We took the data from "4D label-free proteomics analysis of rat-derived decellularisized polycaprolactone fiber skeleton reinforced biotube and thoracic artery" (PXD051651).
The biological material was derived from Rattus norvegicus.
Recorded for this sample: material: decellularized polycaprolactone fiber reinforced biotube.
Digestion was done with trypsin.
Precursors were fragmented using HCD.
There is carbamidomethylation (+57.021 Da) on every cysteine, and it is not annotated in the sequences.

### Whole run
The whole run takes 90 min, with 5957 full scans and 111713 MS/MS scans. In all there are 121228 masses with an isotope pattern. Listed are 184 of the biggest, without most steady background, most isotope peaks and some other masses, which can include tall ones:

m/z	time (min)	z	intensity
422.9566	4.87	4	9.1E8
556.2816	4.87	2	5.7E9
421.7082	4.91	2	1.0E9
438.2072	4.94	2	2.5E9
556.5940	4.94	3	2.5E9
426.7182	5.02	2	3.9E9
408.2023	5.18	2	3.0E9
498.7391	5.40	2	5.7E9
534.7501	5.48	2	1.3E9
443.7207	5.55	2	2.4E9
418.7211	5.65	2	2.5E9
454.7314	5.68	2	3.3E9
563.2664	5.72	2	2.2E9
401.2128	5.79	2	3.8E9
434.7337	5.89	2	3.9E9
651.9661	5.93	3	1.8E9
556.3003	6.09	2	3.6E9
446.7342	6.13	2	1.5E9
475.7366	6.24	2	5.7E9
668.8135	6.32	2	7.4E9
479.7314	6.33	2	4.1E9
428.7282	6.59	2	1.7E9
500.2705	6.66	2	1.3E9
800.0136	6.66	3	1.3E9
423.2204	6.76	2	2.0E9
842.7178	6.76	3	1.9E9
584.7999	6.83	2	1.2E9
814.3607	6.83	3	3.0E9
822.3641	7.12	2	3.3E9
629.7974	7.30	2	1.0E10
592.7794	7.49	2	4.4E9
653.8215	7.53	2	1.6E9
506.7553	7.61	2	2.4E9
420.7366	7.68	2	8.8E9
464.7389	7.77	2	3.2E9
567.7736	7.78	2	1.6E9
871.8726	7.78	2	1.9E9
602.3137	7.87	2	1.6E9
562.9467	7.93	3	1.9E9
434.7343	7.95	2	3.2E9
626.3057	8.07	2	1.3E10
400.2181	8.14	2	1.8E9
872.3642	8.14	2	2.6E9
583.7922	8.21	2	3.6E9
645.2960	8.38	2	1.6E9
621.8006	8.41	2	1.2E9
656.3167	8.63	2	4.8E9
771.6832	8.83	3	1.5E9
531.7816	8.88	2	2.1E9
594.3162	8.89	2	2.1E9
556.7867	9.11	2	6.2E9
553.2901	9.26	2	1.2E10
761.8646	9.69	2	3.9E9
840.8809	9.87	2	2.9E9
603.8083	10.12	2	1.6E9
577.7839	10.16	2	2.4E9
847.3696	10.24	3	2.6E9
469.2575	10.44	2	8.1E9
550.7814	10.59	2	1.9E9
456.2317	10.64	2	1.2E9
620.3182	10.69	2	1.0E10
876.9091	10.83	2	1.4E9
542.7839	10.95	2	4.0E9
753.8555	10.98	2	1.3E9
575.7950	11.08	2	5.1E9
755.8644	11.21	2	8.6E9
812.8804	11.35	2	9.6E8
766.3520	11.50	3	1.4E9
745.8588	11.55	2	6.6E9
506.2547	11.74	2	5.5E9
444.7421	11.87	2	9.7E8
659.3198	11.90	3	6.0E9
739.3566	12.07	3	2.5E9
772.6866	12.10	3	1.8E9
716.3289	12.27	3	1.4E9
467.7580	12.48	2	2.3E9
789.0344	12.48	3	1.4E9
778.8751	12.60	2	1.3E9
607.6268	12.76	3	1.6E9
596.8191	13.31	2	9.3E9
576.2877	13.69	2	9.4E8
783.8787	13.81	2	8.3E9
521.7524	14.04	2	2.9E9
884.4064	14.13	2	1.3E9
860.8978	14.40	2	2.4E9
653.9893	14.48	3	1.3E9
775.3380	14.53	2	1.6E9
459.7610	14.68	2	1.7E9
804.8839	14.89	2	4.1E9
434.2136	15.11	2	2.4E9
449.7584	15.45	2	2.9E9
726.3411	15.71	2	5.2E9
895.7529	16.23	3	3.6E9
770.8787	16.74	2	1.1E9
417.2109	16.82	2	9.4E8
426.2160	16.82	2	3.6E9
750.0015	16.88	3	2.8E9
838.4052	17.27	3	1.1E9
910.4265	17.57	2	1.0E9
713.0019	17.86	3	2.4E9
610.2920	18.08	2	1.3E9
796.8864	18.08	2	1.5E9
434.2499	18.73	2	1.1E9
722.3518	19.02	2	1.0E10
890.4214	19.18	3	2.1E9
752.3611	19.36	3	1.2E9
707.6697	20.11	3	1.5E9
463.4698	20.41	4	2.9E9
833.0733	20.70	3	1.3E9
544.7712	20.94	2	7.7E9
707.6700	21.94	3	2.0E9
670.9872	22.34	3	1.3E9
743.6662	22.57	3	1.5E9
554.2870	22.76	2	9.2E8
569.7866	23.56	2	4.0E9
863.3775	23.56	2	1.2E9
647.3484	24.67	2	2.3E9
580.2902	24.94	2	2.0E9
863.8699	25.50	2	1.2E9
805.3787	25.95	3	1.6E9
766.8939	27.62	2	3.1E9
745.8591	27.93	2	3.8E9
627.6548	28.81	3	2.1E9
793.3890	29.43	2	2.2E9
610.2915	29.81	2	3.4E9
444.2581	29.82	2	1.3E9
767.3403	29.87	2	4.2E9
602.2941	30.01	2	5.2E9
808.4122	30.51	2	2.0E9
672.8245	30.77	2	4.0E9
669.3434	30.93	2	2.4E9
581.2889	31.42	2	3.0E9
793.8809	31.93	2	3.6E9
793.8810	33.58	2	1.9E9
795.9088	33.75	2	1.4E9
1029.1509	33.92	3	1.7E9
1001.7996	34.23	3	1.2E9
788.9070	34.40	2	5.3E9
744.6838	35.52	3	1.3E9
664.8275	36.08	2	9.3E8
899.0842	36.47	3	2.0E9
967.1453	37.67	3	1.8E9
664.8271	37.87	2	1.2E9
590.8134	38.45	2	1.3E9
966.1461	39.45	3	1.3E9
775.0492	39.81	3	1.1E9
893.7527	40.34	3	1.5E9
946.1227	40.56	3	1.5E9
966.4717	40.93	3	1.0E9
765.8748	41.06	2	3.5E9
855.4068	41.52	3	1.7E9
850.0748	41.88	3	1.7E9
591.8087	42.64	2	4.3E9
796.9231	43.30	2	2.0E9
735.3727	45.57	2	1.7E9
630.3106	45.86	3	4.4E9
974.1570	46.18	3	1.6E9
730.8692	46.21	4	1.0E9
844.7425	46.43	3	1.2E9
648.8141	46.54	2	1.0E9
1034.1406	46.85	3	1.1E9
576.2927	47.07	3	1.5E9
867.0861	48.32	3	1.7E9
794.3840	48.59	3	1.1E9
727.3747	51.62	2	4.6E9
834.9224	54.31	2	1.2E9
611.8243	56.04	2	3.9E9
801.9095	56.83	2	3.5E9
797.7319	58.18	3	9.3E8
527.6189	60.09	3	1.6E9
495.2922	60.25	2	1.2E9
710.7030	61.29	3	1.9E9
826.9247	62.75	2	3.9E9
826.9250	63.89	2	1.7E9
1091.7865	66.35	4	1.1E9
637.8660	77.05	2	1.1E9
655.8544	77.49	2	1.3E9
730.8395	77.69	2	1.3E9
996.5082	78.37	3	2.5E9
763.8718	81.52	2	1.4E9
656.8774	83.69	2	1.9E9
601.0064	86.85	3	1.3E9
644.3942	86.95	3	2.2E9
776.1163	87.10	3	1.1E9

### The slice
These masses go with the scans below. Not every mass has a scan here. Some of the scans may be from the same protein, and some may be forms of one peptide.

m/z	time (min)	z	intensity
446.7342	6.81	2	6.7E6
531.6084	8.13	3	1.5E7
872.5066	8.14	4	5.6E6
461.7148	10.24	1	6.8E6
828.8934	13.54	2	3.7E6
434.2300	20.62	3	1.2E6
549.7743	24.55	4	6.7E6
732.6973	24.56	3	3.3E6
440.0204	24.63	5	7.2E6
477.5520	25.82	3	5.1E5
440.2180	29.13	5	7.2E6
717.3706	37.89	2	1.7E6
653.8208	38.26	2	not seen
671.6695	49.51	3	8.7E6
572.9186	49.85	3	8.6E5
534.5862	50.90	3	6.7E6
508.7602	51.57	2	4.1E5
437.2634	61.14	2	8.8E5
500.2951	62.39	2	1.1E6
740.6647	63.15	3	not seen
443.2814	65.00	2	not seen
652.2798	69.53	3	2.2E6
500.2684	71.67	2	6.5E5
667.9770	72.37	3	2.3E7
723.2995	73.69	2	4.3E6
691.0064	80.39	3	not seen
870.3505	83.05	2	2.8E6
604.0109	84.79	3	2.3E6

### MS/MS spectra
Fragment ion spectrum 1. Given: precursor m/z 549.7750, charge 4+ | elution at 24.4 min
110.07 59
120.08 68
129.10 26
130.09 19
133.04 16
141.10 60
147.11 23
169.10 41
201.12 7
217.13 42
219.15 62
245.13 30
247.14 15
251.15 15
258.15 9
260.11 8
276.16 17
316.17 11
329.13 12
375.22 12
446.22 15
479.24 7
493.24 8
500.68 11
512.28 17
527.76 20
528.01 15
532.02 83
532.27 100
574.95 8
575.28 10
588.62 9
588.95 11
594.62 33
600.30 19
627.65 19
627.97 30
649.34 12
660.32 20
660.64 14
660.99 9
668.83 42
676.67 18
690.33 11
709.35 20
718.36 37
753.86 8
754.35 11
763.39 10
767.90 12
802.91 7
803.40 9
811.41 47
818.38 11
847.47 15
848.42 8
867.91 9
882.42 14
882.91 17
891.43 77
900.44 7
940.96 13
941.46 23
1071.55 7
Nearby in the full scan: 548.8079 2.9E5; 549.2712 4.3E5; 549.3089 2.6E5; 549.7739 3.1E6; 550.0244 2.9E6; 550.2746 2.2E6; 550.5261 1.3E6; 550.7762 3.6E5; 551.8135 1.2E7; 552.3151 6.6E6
Likeliest peptide: APFVCSVVHEGLHNHHVEK - confident
Source protein: Ig gamma-2B chain C region (Igh-1a, P20761)
Explained peaks: 532.27 y18(4+) 13C, 532.02 y18(4+), 891.43 y15(2+), 120.08 immonium F, 219.15 internal FV-28, 141.10 a2, 110.07 immonium H, 811.41 y14(2+), 668.83 y11(2+), 217.13 internal PF-28, 169.10 b2, 718.36 y12(2+), 594.62 y15(3+), 245.13 internal PF, 129.10 y1-18, 147.11 y1, 941.46 y16(2+) 13C, 660.32 y11-17(2+), 709.35 y12-18(2+), 627.65 y16(3+), 600.30 y10(2+), 130.09 y1-17, 676.67 y17(3+), 512.28 y4, 882.91 y15-17(2+), 276.16 y2, 133.04 immonium C(cam), 247.14 internal FV, 446.22 y11(3+), 251.15 internal LH, 940.96 y16(2+), 375.22 y3, 767.90 y13(2+), 649.34 y5, 316.17 b3, 690.33 internal PFVCSV, 763.39 y6, 258.15 y2-18, 260.11 internal VC, 900.44 y7, 479.24 y12(3+), 802.91 y14-17(2+)

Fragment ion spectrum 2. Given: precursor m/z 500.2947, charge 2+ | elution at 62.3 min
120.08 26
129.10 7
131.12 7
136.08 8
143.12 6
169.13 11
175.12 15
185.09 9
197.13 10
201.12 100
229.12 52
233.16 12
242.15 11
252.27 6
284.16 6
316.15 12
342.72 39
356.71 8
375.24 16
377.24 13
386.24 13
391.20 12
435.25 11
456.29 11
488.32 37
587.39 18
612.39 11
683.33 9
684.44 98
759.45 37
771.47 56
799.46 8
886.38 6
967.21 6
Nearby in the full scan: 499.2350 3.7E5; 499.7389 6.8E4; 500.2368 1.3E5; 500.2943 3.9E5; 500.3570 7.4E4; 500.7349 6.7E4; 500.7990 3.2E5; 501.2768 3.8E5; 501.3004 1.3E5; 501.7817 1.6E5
Likeliest peptide: DLSPVLSIR - confident
Source protein: Ring finger protein 213 (Rnf213, A0A8I6AKP6)
Explained peaks: 201.12 a2, 684.44 y6, 771.47 y7, 229.12 b2, 342.72 y6(2+), 488.32 y4, 587.39 y5, 375.24 y3, 175.12 y1, 377.24 y7-18(2+), 386.24 y7(2+), 316.15 b3, 169.13 internal PV-28, 197.13 internal PV, 185.09 internal SP, 284.16 internal SPV

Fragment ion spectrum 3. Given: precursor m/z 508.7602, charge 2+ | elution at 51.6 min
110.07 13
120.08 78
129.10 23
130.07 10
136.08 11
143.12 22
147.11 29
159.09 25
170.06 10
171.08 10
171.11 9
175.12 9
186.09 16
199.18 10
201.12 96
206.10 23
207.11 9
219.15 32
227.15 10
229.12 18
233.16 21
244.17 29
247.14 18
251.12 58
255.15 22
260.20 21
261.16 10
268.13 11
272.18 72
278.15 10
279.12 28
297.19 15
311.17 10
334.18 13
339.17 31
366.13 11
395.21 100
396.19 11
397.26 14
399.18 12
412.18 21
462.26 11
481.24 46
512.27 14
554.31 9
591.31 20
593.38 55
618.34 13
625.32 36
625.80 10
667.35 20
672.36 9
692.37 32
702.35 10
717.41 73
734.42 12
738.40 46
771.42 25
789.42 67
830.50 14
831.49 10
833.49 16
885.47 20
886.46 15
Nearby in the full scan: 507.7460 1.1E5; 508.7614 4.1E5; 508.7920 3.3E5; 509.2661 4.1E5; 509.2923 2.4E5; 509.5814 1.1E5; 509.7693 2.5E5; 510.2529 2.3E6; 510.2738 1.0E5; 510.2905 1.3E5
Likeliest peptide: MFIYSDIK - confident
Source protein: Ring finger protein 213 (Rnf213, A0A8I6AKP6)
Explained peaks: 120.08 immonium F, 251.12 a2, 738.40 y6, 625.32 y5, 147.11 y1, 279.12 b2, 129.10 y1-18, 260.20 y2, 885.47 y7, 366.13 internal YSD, 462.26 y4, 136.08 immonium Y

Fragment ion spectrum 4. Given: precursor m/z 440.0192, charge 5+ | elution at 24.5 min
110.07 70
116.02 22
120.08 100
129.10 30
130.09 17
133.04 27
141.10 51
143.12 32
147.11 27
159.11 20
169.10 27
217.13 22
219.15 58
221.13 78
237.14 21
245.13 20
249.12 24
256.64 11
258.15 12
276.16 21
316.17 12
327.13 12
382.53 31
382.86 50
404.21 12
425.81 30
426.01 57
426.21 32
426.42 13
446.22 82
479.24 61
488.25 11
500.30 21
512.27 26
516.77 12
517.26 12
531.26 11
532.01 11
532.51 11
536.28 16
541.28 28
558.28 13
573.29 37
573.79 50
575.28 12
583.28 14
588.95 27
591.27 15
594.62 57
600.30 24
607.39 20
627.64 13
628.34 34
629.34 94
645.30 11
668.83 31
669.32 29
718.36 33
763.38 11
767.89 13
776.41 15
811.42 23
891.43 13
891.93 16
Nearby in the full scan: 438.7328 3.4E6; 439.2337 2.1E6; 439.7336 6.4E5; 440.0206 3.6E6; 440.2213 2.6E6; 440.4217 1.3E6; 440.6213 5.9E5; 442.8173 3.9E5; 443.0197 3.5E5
Same neutral mass as scan 1, at another charge and at about the same time. Recurring here: scan 1's y11(3+), y12(2+), y12(3+), y13(2+), y14(2+), y15(2+), y15(3+) and y16(3+).
Likeliest peptide: APFVCSVVHEGLHNHHVEK - confident
Source protein: Ig gamma-2B chain C region (Igh-1a, P20761)
Explained peaks: 120.08 immonium F, 446.22 y11(3+), 110.07 immonium H, 479.24 y12(3+), 594.62 y15(3+), 426.01 y18(5+) 13C, 141.10 a2, 718.36 y12(2+), 426.21 y18(5+) 13C2, 668.83 y11(2+), 129.10 y1-18, 425.81 y18(5+), 541.28 y14(3+), 133.04 immonium C(cam), 169.10 b2, 147.11 y1, 512.27 y4, 600.30 y10(2+), 811.42 y14(2+), 217.13 internal PF-28, 276.16 y2, 237.14 internal VH, 245.13 internal PF, 130.09 y1-17, 891.93 y15(2+) 13C, 583.28 b11-18(2+), 767.89 y13(2+), 891.43 y15(2+), 426.42 y18(5+) 13C3, 627.64 y16(3+), 258.15 y2-18, 316.17 b3, 763.38 y6, 256.64 y4(2+)

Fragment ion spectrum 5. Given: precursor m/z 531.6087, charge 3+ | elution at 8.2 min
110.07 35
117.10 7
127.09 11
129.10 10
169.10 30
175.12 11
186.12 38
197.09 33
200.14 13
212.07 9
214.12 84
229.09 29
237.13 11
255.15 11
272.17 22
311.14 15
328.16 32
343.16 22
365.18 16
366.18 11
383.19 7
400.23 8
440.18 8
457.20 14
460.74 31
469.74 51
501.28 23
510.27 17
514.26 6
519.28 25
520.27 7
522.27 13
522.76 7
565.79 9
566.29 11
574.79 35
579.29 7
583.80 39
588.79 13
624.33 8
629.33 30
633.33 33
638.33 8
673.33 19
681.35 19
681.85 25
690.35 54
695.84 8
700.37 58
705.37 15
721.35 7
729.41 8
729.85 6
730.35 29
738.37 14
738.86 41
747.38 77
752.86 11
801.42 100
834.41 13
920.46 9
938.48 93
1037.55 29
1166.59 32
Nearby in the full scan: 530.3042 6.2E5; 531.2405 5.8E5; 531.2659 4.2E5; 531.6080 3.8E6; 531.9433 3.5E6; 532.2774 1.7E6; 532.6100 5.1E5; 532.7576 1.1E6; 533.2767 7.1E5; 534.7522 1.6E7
Likeliest peptide: VNNVEVHTAQTQPR - confident
Source protein: Ig gamma-2B chain C region (Igh-1a, P20761)
Explained peaks: 801.42 y7, 938.48 y8, 214.12 b2, 747.38 y13(2+), 700.37 y6, 690.35 y12(2+), 469.74 y8(2+), 738.86 y13-17(2+), 583.80 y10(2+), 186.12 a2, 574.79 y10-18(2+), 110.07 immonium H, 197.09 b2-17, 633.33 y11(2+), 328.16 b3, 1166.59 y10, 460.74 y8-18(2+), 629.33 y5, 1037.55 y9, 229.09 internal NN, 681.85 y12-17(2+), 519.28 y9(2+), 501.28 y4, 272.17 y2, 343.16 internal NVE, 681.35 y12-18(2+), 510.27 y9-18(2+), 311.14 b3-17, 738.37 y13-18(2+), 457.20 internal NNVE, 366.18 internal EVH, 237.13 internal VH, 255.15 y2-17, 175.12 y1, 920.46 y8-18, 624.33 y11-18(2+), 400.23 y3

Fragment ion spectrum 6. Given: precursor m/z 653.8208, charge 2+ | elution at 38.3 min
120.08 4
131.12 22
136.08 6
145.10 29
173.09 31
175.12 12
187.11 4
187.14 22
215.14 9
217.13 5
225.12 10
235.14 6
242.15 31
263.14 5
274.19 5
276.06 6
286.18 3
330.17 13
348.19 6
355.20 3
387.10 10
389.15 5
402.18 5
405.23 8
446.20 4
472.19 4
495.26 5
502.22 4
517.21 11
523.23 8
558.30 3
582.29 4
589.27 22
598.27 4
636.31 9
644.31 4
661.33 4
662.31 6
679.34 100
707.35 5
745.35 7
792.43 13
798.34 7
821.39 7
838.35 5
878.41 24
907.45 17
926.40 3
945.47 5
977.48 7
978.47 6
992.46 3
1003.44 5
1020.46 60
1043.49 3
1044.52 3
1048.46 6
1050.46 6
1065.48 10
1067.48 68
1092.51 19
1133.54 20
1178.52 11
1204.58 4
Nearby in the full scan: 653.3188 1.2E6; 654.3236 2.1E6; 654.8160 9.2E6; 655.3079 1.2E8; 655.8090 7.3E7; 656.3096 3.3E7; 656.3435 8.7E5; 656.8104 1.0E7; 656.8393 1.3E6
Likeliest peptide: TLDVGNALSTCR - probable
Source protein: Ring finger protein 213 (Rnf213, A0A8I6AKP6)
Explained peaks: 878.41 y8, 187.14 a2, 1092.51 y10, 330.17 b3, 175.12 y1, 215.14 b2, 636.31 y5, 523.23 y4, 821.39 y7, 977.48 y9, 707.35 y6, 582.29 b6-18
Probable second peptide in the scan: IQCDIPSFNSK, 2+, precursor 654.82. Ions: 242.15 b2, 348.19 y3, 402.18 b3, 495.26 y4, 517.21 b4, 679.34 y6, 792.43 y7, 907.45 y8, 1067.48 y9

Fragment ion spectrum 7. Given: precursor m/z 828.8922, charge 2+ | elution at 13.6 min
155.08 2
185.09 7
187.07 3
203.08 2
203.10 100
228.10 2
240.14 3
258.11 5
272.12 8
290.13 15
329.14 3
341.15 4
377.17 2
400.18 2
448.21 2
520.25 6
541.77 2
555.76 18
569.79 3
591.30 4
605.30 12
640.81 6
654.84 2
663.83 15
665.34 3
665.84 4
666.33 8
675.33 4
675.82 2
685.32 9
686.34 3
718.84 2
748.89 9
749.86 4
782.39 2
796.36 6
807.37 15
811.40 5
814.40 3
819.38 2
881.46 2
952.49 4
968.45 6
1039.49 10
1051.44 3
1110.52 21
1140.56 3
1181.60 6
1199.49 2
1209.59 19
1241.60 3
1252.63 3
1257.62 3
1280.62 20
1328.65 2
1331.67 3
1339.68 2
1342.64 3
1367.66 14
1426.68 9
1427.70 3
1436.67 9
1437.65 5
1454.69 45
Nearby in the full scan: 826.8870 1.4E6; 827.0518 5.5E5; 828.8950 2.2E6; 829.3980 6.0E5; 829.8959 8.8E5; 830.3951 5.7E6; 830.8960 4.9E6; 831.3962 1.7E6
Likeliest peptide: GEAAAERPGEAAVASSPS - confident
Source protein: Myristoylated alanine-rich C-kinase substrate (Marcks, P30009)
Explained peaks: 203.10 y2, 1454.69 b16, 1110.52 b12, 1280.62 b14, 1209.59 b13, 555.76 b12(2+), 290.13 y3, 1367.66 b15, 605.30 b13(2+), 1039.49 b11, 685.32 b7, 1436.67 b16-18, 272.12 y3-18, 185.09 y2-18, 1181.60 a13, 640.81 b14(2+), 520.25 b11(2+), 968.45 b10, 258.11 b3, 1437.65 b16-17, 675.33 b15-18(2+), 1252.63 a14, 187.07 b2, 329.14 b4, 1257.62 y13, 377.17 y4, 675.82 b15-17(2+), 400.18 b5, 1328.65 y14, 448.21 y5, 782.39 b8, 718.84 b16-18(2+), 155.08 internal PG

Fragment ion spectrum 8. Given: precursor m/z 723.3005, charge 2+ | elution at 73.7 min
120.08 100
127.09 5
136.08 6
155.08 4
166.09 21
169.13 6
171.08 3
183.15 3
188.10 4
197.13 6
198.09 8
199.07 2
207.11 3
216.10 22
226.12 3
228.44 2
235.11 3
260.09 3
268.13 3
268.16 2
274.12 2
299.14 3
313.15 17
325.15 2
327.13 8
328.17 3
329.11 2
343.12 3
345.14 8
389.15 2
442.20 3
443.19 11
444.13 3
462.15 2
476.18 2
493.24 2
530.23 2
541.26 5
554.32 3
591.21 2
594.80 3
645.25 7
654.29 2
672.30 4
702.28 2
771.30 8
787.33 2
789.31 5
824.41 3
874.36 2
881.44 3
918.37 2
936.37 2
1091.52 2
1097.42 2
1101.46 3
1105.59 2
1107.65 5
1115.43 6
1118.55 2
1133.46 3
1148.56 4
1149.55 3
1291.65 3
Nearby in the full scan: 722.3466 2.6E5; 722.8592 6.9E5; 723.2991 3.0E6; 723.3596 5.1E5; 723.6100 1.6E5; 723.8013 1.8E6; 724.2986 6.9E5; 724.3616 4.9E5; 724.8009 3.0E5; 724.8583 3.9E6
Likeliest peptide: NTEPVMDSDGSFF - confident
Source protein: Ig gamma-2B chain C region (Igh-1a, P20761)
Explained peaks: 120.08 immonium F, 216.10 b2, 166.09 y1, 313.15 y2, 443.19 internal PVMD, 327.13 b3-18, 345.14 b3, 198.09 b2-18, 645.25 internal PVMDSD, 1115.43 b11-18, 169.13 internal PV-28, 197.13 internal PV, 541.26 b5, 672.30 b6, 188.10 a2, 207.11 internal SF-28, 1101.46 y10, 235.11 internal SF, 328.17 internal PVM, 260.09 internal SDG, 199.07 b2-17, 787.33 b7, 874.36 b8, 654.29 b6-18

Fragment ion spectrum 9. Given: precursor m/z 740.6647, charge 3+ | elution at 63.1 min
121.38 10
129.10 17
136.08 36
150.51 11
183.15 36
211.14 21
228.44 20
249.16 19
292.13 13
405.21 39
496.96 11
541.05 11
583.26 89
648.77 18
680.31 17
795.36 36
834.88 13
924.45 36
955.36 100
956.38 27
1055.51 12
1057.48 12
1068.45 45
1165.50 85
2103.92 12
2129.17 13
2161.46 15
Likeliest peptide: LYQVQYEMPLCDEESTSK - probable
Source protein: Synaptophysin-like 2 (Sypl2, A0ABK0M7L8)
Explained peaks: 955.36 y8, 583.26 y10(2+), 1165.50 y10, 1068.45 y9, 405.21 b3, 136.08 immonium Y, 924.45 b7, 183.15 internal PL-28, 211.14 internal PL, 249.16 a2, 648.77 y11(2+), 680.31 y6, 129.10 y1-18, 292.13 internal YQ, 1055.51 b8

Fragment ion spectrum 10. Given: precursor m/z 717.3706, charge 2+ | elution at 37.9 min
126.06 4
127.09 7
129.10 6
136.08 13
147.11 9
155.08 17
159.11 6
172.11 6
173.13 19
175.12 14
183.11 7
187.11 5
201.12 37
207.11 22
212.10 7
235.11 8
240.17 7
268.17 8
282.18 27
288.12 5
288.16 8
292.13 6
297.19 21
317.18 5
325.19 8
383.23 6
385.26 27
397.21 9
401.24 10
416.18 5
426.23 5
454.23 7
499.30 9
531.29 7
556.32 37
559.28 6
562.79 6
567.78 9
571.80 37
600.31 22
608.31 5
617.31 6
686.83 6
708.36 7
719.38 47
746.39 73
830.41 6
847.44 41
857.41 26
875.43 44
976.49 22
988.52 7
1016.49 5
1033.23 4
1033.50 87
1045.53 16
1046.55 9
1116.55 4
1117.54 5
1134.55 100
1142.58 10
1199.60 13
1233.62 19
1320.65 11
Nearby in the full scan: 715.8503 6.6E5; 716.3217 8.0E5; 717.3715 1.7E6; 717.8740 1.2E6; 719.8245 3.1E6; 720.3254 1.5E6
Likeliest peptide: LSVTGEQYGNPIR - confident
Source protein: Stromal cell-derived factor 2-like 1 (Sdf2l1, D4A9Y0)
Explained peaks: 1134.55 y10, 1033.50 y9, 719.38 y6, 847.44 y7, 556.32 y5, 201.12 b2, 385.26 y3, 282.18 b3-18, 976.49 y8, 1233.62 y11, 173.13 a2, 175.12 y1, 136.08 immonium Y, 1320.65 y12, 401.24 b4, 499.30 y4, 567.78 y10(2+), 288.16 internal SVT, 325.19 internal NPI, 708.36 precursor-18(2+), 212.10 internal NP, 183.11 b2-18, 830.41 y7-17, 383.23 b4-18, 159.11 internal SV-28, 292.13 internal QY, 416.18 internal TGEQ, 288.12 internal TGE, 187.11 internal SV, 608.31 y11-18(2+)

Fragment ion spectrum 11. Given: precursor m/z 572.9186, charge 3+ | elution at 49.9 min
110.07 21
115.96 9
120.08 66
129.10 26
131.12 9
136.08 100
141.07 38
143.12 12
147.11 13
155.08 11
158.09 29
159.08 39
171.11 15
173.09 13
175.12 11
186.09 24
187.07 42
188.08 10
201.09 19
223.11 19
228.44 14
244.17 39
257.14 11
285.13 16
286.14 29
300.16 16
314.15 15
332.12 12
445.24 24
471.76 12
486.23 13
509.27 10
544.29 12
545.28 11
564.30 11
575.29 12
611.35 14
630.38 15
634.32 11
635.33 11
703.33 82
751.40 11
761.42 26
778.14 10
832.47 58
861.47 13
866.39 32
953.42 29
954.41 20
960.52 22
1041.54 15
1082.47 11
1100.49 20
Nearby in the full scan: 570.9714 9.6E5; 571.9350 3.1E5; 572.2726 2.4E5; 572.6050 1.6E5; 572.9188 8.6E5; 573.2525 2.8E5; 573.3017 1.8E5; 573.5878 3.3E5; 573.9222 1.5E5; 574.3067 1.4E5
Likeliest peptide: GEVAEMFSYEESNPK - confident
Source protein: Histocompatibility 13 (Predicted), isoform CRA_d (Hm13, A6KHP9)
Explained peaks: 136.08 immonium Y, 703.33 y6, 120.08 immonium F, 187.07 b2, 159.08 a2, 244.17 y2, 866.39 y7, 286.14 b3, 953.42 y8, 129.10 y1-18, 445.24 y4, 1100.49 y9, 201.09 internal AE, 300.16 internal EVA, 171.11 internal VA, 173.09 internal AE-28, 147.11 y1, 486.23 b5, 143.12 internal VA-28, 1082.47 y9-18, 188.08 b2 13C

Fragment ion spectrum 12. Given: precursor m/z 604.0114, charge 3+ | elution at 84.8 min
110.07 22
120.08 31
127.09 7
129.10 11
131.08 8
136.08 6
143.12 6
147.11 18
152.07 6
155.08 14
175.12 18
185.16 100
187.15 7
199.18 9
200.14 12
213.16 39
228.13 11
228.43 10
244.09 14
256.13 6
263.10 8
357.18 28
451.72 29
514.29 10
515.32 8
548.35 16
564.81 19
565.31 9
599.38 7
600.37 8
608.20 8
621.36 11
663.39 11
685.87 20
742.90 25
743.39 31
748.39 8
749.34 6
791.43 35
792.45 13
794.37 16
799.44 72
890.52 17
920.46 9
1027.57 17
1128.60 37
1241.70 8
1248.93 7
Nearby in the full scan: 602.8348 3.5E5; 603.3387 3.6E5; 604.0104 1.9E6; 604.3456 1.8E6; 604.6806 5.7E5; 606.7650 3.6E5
Likeliest peptide: VILNEITHVQDLFLR - confident
Source protein: Ring finger protein 213 (Rnf213, A0A8I6AKP6)
Explained peaks: 185.16 a2, 799.44 y13(2+), 213.16 b2, 1128.60 y9, 791.43 y6, 120.08 immonium F, 743.39 y12(2+) 13C, 357.18 internal LNE, 742.90 y12(2+), 110.07 immonium H, 685.87 y11(2+), 564.81 y9(2+), 175.12 y1, 890.52 y7, 1027.57 y8, 548.35 y4, 244.09 internal NE, 200.14 internal LN-28, 663.39 y5, 228.13 internal LN, 621.36 y10(2+), 514.29 y8(2+), 1241.70 y10

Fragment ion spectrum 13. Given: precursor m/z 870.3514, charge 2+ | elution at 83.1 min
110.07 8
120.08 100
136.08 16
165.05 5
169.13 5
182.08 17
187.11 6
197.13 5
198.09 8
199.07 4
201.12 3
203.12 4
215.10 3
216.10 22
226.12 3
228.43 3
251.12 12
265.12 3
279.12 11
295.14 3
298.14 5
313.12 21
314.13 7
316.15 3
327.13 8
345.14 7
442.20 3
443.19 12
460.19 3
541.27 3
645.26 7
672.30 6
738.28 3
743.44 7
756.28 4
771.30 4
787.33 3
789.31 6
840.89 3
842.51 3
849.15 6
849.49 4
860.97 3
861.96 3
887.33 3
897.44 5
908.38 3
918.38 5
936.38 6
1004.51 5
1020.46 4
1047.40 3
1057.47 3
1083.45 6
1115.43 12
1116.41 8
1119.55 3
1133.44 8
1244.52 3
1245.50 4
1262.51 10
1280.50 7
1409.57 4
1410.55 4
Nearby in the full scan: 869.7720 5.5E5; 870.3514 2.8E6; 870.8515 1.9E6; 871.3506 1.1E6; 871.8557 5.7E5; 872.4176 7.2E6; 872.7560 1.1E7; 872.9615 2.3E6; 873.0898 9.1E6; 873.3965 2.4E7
Relative to scan 8, this peptide measures about 294.10 Da heavier. The peaks in common include scan 8's b2, b3, b5, b6 and b7. Shifted by that mass: scan 8's y1 to 460.19 (y3 here).
Likeliest peptide: NTEPVMDSDGSFFMY - confident
Source protein: Ig gamma-2B chain C region (Igh-1a, P20761)
Explained peaks: 120.08 immonium F, 216.10 b2, 313.12 y2, 182.08 y1, 136.08 immonium Y, 1115.43 b11-18, 443.19 internal PVMD, 251.12 internal FM-28, 279.12 internal FM, 1262.51 b12-18, 198.09 b2-18, 1116.41 b11-17, 327.13 b3-18, 1133.44 b11, 345.14 b3, 1280.50 b12, 645.26 internal PVMDSD, 672.30 b6, 197.13 internal PV, 169.13 internal PV-28, 199.07 b2-17, 1410.55 b13-17, 1409.57 b13-18, 295.14 internal FF, 541.27 b5, 460.19 y3, 787.33 b7, 442.20 b4

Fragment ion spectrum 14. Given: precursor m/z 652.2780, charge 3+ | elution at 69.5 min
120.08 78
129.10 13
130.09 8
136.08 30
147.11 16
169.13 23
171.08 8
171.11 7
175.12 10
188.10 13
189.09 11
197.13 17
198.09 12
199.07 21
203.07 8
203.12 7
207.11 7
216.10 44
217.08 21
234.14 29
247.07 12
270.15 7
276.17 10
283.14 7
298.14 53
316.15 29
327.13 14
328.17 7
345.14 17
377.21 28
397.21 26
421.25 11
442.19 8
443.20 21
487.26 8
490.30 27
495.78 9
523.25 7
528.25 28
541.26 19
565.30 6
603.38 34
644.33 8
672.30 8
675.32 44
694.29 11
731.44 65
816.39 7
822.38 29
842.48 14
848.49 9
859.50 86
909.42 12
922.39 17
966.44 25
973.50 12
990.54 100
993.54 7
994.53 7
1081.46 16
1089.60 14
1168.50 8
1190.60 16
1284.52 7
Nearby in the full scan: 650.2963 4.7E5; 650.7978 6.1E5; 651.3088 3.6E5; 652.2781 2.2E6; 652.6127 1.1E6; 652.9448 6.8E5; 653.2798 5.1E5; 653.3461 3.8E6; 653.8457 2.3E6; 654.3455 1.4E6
Against scan 13, this peptide measures about 215.12 Da heavier. The peaks in common include that scan's b2, b3, b4, b5 and b6. Shifted by that mass: scan 13's y1 to 397.21 (y3 here), y2 to 528.25 (y4 here), y3 to 675.32 (y5 here).
Likeliest peptide: NTEPVMDSDGSFFMYSK - confident
Source protein: Ig gamma-2B chain C region (Igh-1a, P20761)
Explained peaks: 120.08 immonium F, 675.32 y5, 216.10 b2, 136.08 immonium Y, 234.14 y2, 822.38 y6, 528.25 y4, 397.21 y3, 966.44 y8, 199.07 b2-17, 443.20 internal PVMD, 541.26 b5, 345.14 b3, 147.11 y1, 1081.46 y9, 327.13 b3-18, 188.10 a2, 129.10 y1-18, 909.42 y7, 198.09 b2-18, 672.30 b6, 130.09 y1-17, 442.19 b4, 1168.50 y10, 328.17 internal PVM, 523.25 b5-18

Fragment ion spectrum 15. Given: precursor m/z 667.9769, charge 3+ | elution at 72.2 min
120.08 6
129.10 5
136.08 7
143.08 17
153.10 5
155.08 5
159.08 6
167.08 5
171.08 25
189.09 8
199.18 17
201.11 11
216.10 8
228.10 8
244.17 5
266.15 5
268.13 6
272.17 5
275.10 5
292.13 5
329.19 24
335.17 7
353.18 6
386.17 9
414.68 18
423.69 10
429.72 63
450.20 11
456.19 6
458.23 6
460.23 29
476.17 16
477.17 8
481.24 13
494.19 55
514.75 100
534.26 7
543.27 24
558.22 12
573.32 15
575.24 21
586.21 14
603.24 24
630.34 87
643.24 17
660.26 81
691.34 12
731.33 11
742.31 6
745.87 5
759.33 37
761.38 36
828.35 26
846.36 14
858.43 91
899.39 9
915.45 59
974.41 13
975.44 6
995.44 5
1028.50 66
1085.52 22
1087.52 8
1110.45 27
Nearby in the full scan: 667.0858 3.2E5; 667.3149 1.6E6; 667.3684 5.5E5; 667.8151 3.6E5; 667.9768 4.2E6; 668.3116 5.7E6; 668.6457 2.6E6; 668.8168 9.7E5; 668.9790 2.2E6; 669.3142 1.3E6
Likeliest peptide: SQTEDVWAGLEGISFSEF - possible
Source protein: Ring finger protein 213 (Rnf213, A0A8I6AKP6), if the peptide is right
Explained peaks: 1028.50 y9, 828.35 b7-18, 1085.52 y10, 846.36 b7, 974.41 b9, 899.39 b8-18, 216.10 b2, 1087.52 b10, 120.08 immonium F

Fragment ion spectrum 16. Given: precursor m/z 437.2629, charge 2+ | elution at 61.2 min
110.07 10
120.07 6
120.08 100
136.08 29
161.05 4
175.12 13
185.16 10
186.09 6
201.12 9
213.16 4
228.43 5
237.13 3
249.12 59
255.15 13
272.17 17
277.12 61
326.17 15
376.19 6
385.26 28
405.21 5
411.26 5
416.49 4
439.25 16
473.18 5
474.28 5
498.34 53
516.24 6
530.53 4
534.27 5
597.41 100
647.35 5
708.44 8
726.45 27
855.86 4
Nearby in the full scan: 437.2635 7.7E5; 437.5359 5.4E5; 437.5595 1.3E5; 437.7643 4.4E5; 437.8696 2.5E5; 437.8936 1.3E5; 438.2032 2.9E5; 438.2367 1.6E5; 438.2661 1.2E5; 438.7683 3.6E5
Likeliest peptide: FEVILPR - confident
Source protein: Ring finger protein 213 (Rnf213, A0A8I6AKP6)
Explained peaks: 120.08 immonium F, 597.41 y5, 277.12 b2, 249.12 a2, 498.34 y4, 385.26 y3, 726.45 y6, 272.17 y2, 255.15 y2-17, 175.12 y1, 185.16 internal VI-28, 708.44 y6-18, 376.19 b3, 213.16 internal VI

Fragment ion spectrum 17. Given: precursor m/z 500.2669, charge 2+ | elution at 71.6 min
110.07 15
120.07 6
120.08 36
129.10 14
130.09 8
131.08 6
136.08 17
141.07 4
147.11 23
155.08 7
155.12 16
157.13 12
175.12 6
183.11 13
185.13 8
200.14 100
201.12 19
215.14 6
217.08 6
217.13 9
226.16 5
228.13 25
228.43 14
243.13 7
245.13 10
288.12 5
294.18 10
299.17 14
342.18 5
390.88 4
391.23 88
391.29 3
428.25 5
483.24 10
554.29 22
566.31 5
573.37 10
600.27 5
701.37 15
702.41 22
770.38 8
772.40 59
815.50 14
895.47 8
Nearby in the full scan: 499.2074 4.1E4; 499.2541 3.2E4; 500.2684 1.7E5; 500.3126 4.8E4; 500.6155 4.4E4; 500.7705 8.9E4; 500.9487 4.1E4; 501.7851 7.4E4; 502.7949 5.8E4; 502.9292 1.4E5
Likeliest peptide: NLAFYPFK - confident
Source protein: Ring finger protein 213 (Rnf213, A0A8I6AKP6)
Explained peaks: 200.14 a2, 391.23 y3, 772.40 y6, 120.08 immonium F, 228.13 b2, 147.11 y1, 554.29 y4, 136.08 immonium Y, 701.37 y5, 129.10 y1-18, 299.17 b3, 157.13 internal LA-28, 294.18 y2, 245.13 internal PF, 217.13 internal PF-28, 130.09 y1-17, 185.13 internal LA

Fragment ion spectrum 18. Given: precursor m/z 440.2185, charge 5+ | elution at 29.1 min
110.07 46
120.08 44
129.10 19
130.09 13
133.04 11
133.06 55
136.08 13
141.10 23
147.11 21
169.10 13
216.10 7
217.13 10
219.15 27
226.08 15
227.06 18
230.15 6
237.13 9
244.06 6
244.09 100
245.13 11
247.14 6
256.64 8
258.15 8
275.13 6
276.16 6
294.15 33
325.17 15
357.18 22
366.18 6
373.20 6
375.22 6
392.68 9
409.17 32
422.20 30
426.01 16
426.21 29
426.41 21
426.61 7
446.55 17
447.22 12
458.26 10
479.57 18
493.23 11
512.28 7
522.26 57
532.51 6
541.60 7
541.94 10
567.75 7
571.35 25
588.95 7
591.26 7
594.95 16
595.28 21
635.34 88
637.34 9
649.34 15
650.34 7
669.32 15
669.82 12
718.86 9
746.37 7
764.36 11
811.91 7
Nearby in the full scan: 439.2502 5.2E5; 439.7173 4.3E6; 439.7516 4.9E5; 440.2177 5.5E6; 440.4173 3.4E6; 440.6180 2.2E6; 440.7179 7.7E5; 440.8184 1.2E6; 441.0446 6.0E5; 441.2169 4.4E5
Relative to scan 1, this peptide measures about 0.99 Da heavier. Shared peaks include that scan's b2, y1, y2, y3, y4 and y5. Moved by the same mass, divided by the ion's charge: scan 1's y6 to 764.36, y11(2+) to 669.32, y11(3+) to 446.55, y12(2+) to 718.86, y12(3+) to 479.57.
Likeliest peptide: APFVCSVVHEGLHN[+0.9840]HHVEK - confident
Source protein: Ig gamma-2B chain C region (Igh-1a, P20761)
Explained peaks: 110.07 immonium H, 120.08 immonium F, 426.21 y18(5+) 13C, 141.10 a2, 595.28 y15(3+) 13C, 426.41 y18(5+) 13C2, 147.11 y1, 129.10 y1-18, 479.57 y12(3+), 446.55 y11(3+), 426.01 y18(5+), 594.95 y15(3+), 649.34 y5, 669.32 y11(2+), 325.17 y5(2+), 169.10 b2, 130.09 y1-17, 764.36 y6, 133.04 immonium C(cam), 541.94 y14(3+) 13C, 718.86 y12(2+), 258.15 y2-18, 256.64 y4(2+), 426.61 y18(5+) 13C3, 512.28 y4, 591.26 internal PFVCS, 541.60 y14(3+), 746.37 y6-18, 811.91 y14(2+), 375.22 y3, 276.16 y2

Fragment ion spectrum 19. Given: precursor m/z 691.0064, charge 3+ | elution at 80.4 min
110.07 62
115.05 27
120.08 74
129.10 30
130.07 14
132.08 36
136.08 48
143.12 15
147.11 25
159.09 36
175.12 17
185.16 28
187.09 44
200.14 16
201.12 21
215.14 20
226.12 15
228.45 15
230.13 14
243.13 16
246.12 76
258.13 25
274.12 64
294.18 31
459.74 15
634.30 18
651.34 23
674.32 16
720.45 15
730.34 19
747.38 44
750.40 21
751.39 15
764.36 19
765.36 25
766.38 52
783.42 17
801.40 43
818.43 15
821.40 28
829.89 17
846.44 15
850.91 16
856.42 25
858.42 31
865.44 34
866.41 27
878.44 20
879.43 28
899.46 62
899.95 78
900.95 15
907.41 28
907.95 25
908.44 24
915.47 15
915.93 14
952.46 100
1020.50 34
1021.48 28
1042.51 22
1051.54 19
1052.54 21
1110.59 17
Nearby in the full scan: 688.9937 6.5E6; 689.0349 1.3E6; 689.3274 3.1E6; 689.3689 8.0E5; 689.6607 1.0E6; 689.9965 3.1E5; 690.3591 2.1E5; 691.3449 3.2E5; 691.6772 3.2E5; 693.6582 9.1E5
Likeliest peptide: SWPVHNGELVSDVDEIFK - confident
Source protein: Ring finger protein 213 (Rnf213, A0A8I6AKP6)
Explained peaks: 952.46 y8, 899.95 y16(2+) 13C, 246.12 a2, 120.08 immonium F, 274.12 b2, 110.07 immonium H, 899.46 y16(2+), 801.40 y14(2+), 159.09 immonium W, 865.44 y7, 1020.50 b9, 294.18 y2, 129.10 y1-18, 907.41 b8, 147.11 y1, 651.34 y5, 750.40 y6, 1052.54 y9 13C, 215.14 internal EL-28, 1051.54 y9, 634.30 y5-17, 243.13 internal EL

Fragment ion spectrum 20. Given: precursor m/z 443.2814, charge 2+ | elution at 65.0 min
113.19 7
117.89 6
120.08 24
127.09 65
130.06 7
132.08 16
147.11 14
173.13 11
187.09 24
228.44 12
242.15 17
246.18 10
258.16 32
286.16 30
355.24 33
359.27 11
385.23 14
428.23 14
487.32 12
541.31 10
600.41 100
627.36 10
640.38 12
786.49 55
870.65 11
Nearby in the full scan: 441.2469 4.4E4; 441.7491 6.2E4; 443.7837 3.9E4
Likeliest peptide: VWLQLVK - confident
Source protein: Ring finger protein 213 (Rnf213, A0A8I6AKP6)
Explained peaks: 600.41 y5, 786.49 y6, 355.24 internal LQL, 258.16 a2, 286.16 b2, 242.15 internal LQ, 428.23 internal WLQ, 147.11 y1, 385.23 y6-17(2+), 640.38 b5, 487.32 y4, 359.27 y3, 246.18 y2, 541.31 internal WLQL

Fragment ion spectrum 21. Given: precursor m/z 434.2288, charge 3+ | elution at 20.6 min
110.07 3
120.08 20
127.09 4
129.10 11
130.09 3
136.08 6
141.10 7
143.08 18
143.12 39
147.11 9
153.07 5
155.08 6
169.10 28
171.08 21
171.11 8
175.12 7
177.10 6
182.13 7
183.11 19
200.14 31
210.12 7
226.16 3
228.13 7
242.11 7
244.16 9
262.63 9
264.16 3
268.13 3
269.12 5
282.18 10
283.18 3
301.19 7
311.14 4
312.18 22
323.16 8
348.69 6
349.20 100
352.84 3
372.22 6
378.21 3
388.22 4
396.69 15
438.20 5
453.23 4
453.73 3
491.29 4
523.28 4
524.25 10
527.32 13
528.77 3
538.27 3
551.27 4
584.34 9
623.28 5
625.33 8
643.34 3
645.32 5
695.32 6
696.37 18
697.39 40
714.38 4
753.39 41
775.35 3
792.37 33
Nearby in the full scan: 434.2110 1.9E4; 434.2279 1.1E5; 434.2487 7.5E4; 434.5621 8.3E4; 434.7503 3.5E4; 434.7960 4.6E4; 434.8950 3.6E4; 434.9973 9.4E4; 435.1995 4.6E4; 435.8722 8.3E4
Likeliest peptide: QVPALPGNPDHR - confident
Source protein: Fc gamma receptor 2B (Fcgr2b, A3RLA8)
Explained peaks: 792.37 y7, 200.14 a2, 312.18 y2, 396.69 y7(2+), 524.25 y4, 282.18 internal PAL, 262.63 y4(2+), 175.12 y1, 210.12 b2-18, 228.13 b2, 695.32 y6, 269.12 internal PGN, 311.14 y5-17(2+), 491.29 b5-18, 110.07 immonium H, 378.21 b4-18, 775.35 y7-17, 528.77 y10-17(2+)

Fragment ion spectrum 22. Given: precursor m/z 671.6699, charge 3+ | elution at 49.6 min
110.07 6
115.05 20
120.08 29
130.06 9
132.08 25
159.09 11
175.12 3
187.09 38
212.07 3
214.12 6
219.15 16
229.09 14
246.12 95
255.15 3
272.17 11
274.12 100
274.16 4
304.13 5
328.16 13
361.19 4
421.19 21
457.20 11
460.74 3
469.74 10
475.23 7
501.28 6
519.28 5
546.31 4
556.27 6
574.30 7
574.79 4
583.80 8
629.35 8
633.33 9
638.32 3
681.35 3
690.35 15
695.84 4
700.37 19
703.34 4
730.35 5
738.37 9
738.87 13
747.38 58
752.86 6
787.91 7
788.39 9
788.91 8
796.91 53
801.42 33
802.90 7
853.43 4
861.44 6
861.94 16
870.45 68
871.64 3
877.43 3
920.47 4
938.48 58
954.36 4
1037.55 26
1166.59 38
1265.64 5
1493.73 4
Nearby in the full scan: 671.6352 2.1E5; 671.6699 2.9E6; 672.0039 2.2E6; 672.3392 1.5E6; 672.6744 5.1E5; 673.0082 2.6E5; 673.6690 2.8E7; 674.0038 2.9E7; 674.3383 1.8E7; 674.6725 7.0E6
Compared with scan 5, this peptide measures about 420.18 Da heavier. The peaks in common include scan 5's y8(2+), y9, y9(2+), y10, y10(2+), y11(2+), y12(2+) and y13(2+).
Likeliest peptide: SWFVNNVEVHTAQTQPR - confident
Source protein: Ig gamma-2B chain C region (Igh-1a, P20761)
Explained peaks: 274.12 b2, 246.12 a2, 870.45 y15(2+), 747.38 y13(2+), 938.48 y8, 796.91 y14(2+), 1166.59 y10, 801.42 y7, 120.08 immonium F, 1037.55 y9, 421.19 b3, 700.37 y6, 861.94 y15-17(2+), 690.35 y12(2+), 229.09 internal NN, 738.87 y13-17(2+), 328.16 internal VNN, 159.09 immonium W, 272.17 y2, 457.20 internal NNVE, 469.74 y8(2+), 788.39 y14-17(2+), 738.37 y13-18(2+), 633.33 y11(2+), 583.80 y10(2+), 475.23 internal FVNN, 787.91 y14-18(2+), 501.28 y4, 110.07 immonium H, 214.12 internal VN, 861.44 y15-18(2+), 519.28 y9(2+), 920.47 y8-18, 574.79 y10-18(2+), 1493.73 y13, 361.19 internal FVN, 460.74 y8-18(2+), 255.15 y2-17, 175.12 y1, 681.35 y12-18(2+)

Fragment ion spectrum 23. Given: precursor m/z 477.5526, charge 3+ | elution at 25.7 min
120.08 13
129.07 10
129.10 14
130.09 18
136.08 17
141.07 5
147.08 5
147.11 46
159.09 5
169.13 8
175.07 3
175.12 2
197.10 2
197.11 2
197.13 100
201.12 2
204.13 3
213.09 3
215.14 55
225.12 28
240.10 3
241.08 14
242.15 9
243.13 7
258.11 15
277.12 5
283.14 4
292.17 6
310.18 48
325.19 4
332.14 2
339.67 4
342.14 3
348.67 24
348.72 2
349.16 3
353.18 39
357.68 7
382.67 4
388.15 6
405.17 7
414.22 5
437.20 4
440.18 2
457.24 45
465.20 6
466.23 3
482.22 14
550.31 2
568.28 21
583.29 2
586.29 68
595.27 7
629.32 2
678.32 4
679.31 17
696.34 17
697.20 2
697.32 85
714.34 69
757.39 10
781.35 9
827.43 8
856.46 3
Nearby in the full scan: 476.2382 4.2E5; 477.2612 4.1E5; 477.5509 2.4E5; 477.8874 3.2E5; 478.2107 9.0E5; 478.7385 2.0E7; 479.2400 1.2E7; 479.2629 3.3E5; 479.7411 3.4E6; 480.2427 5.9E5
Likeliest peptide: no confident match

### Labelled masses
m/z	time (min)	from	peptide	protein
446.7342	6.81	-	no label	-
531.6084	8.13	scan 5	VNNVEVHTAQTQPR	Igh-1a
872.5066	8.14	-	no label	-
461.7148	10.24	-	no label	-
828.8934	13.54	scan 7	GEAAAERPGEAAVASSPS	Marcks
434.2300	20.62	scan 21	QVPALPGNPDHR	Fcgr2b
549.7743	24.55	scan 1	APFVCSVVHEGLHNHHVEK	Igh-1a
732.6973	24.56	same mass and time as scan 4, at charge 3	APFVCSVVHEGLHNHHVEK	Igh-1a
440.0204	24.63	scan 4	APFVCSVVHEGLHNHHVEK	Igh-1a
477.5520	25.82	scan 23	no label	-
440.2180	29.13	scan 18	APFVCSVVHEGLHN[+0.9840]HHVEK	Igh-1a
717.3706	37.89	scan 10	LSVTGEQYGNPIR	Sdf2l1
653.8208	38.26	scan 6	TLDVGNALSTCR	Rnf213
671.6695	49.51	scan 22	SWFVNNVEVHTAQTQPR	Igh-1a
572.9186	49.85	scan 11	GEVAEMFSYEESNPK	Hm13
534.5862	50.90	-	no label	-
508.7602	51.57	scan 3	MFIYSDIK	Rnf213
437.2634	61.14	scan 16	FEVILPR	Rnf213
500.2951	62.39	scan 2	DLSPVLSIR	Rnf213
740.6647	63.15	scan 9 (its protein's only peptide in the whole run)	LYQVQYEMPLCDEESTSK	Sypl2 (rests on one peptide)
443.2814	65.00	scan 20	VWLQLVK	Rnf213
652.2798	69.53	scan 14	NTEPVMDSDGSFFMYSK	Igh-1a
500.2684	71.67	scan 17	NLAFYPFK	Rnf213
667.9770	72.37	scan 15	SQTEDVWAGLEGISFSEF (uncertain)	Rnf213, if the peptide is right
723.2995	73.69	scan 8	NTEPVMDSDGSFF	Igh-1a
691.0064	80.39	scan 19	SWPVHNGELVSDVDEIFK	Rnf213
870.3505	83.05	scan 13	NTEPVMDSDGSFFMY	Igh-1a
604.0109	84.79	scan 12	VILNEITHVQDLFLR	Rnf213

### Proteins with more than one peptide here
- Scans 1, 4, 5, 8, 13, 14, 18 and 22: 6 peptides of Ig gamma-2B chain C region (Igh-1a, P20761). These scans cover residues 162-178, 279-295 and 307-325 of its 333 residues.
- Scans 2, 3, 6, 12, 16, 17, 19 and 20: 8 peptides of Ring finger protein 213 (Rnf213, A0A8I6AKP6). These scans cover residues 643-651, 1017-1034, 2691-2705, 3626-3633, 3841-3847, 4306-4317, 4423-4430 and 4819-4825 of its 5158 residues. Scan 15 may belong here too.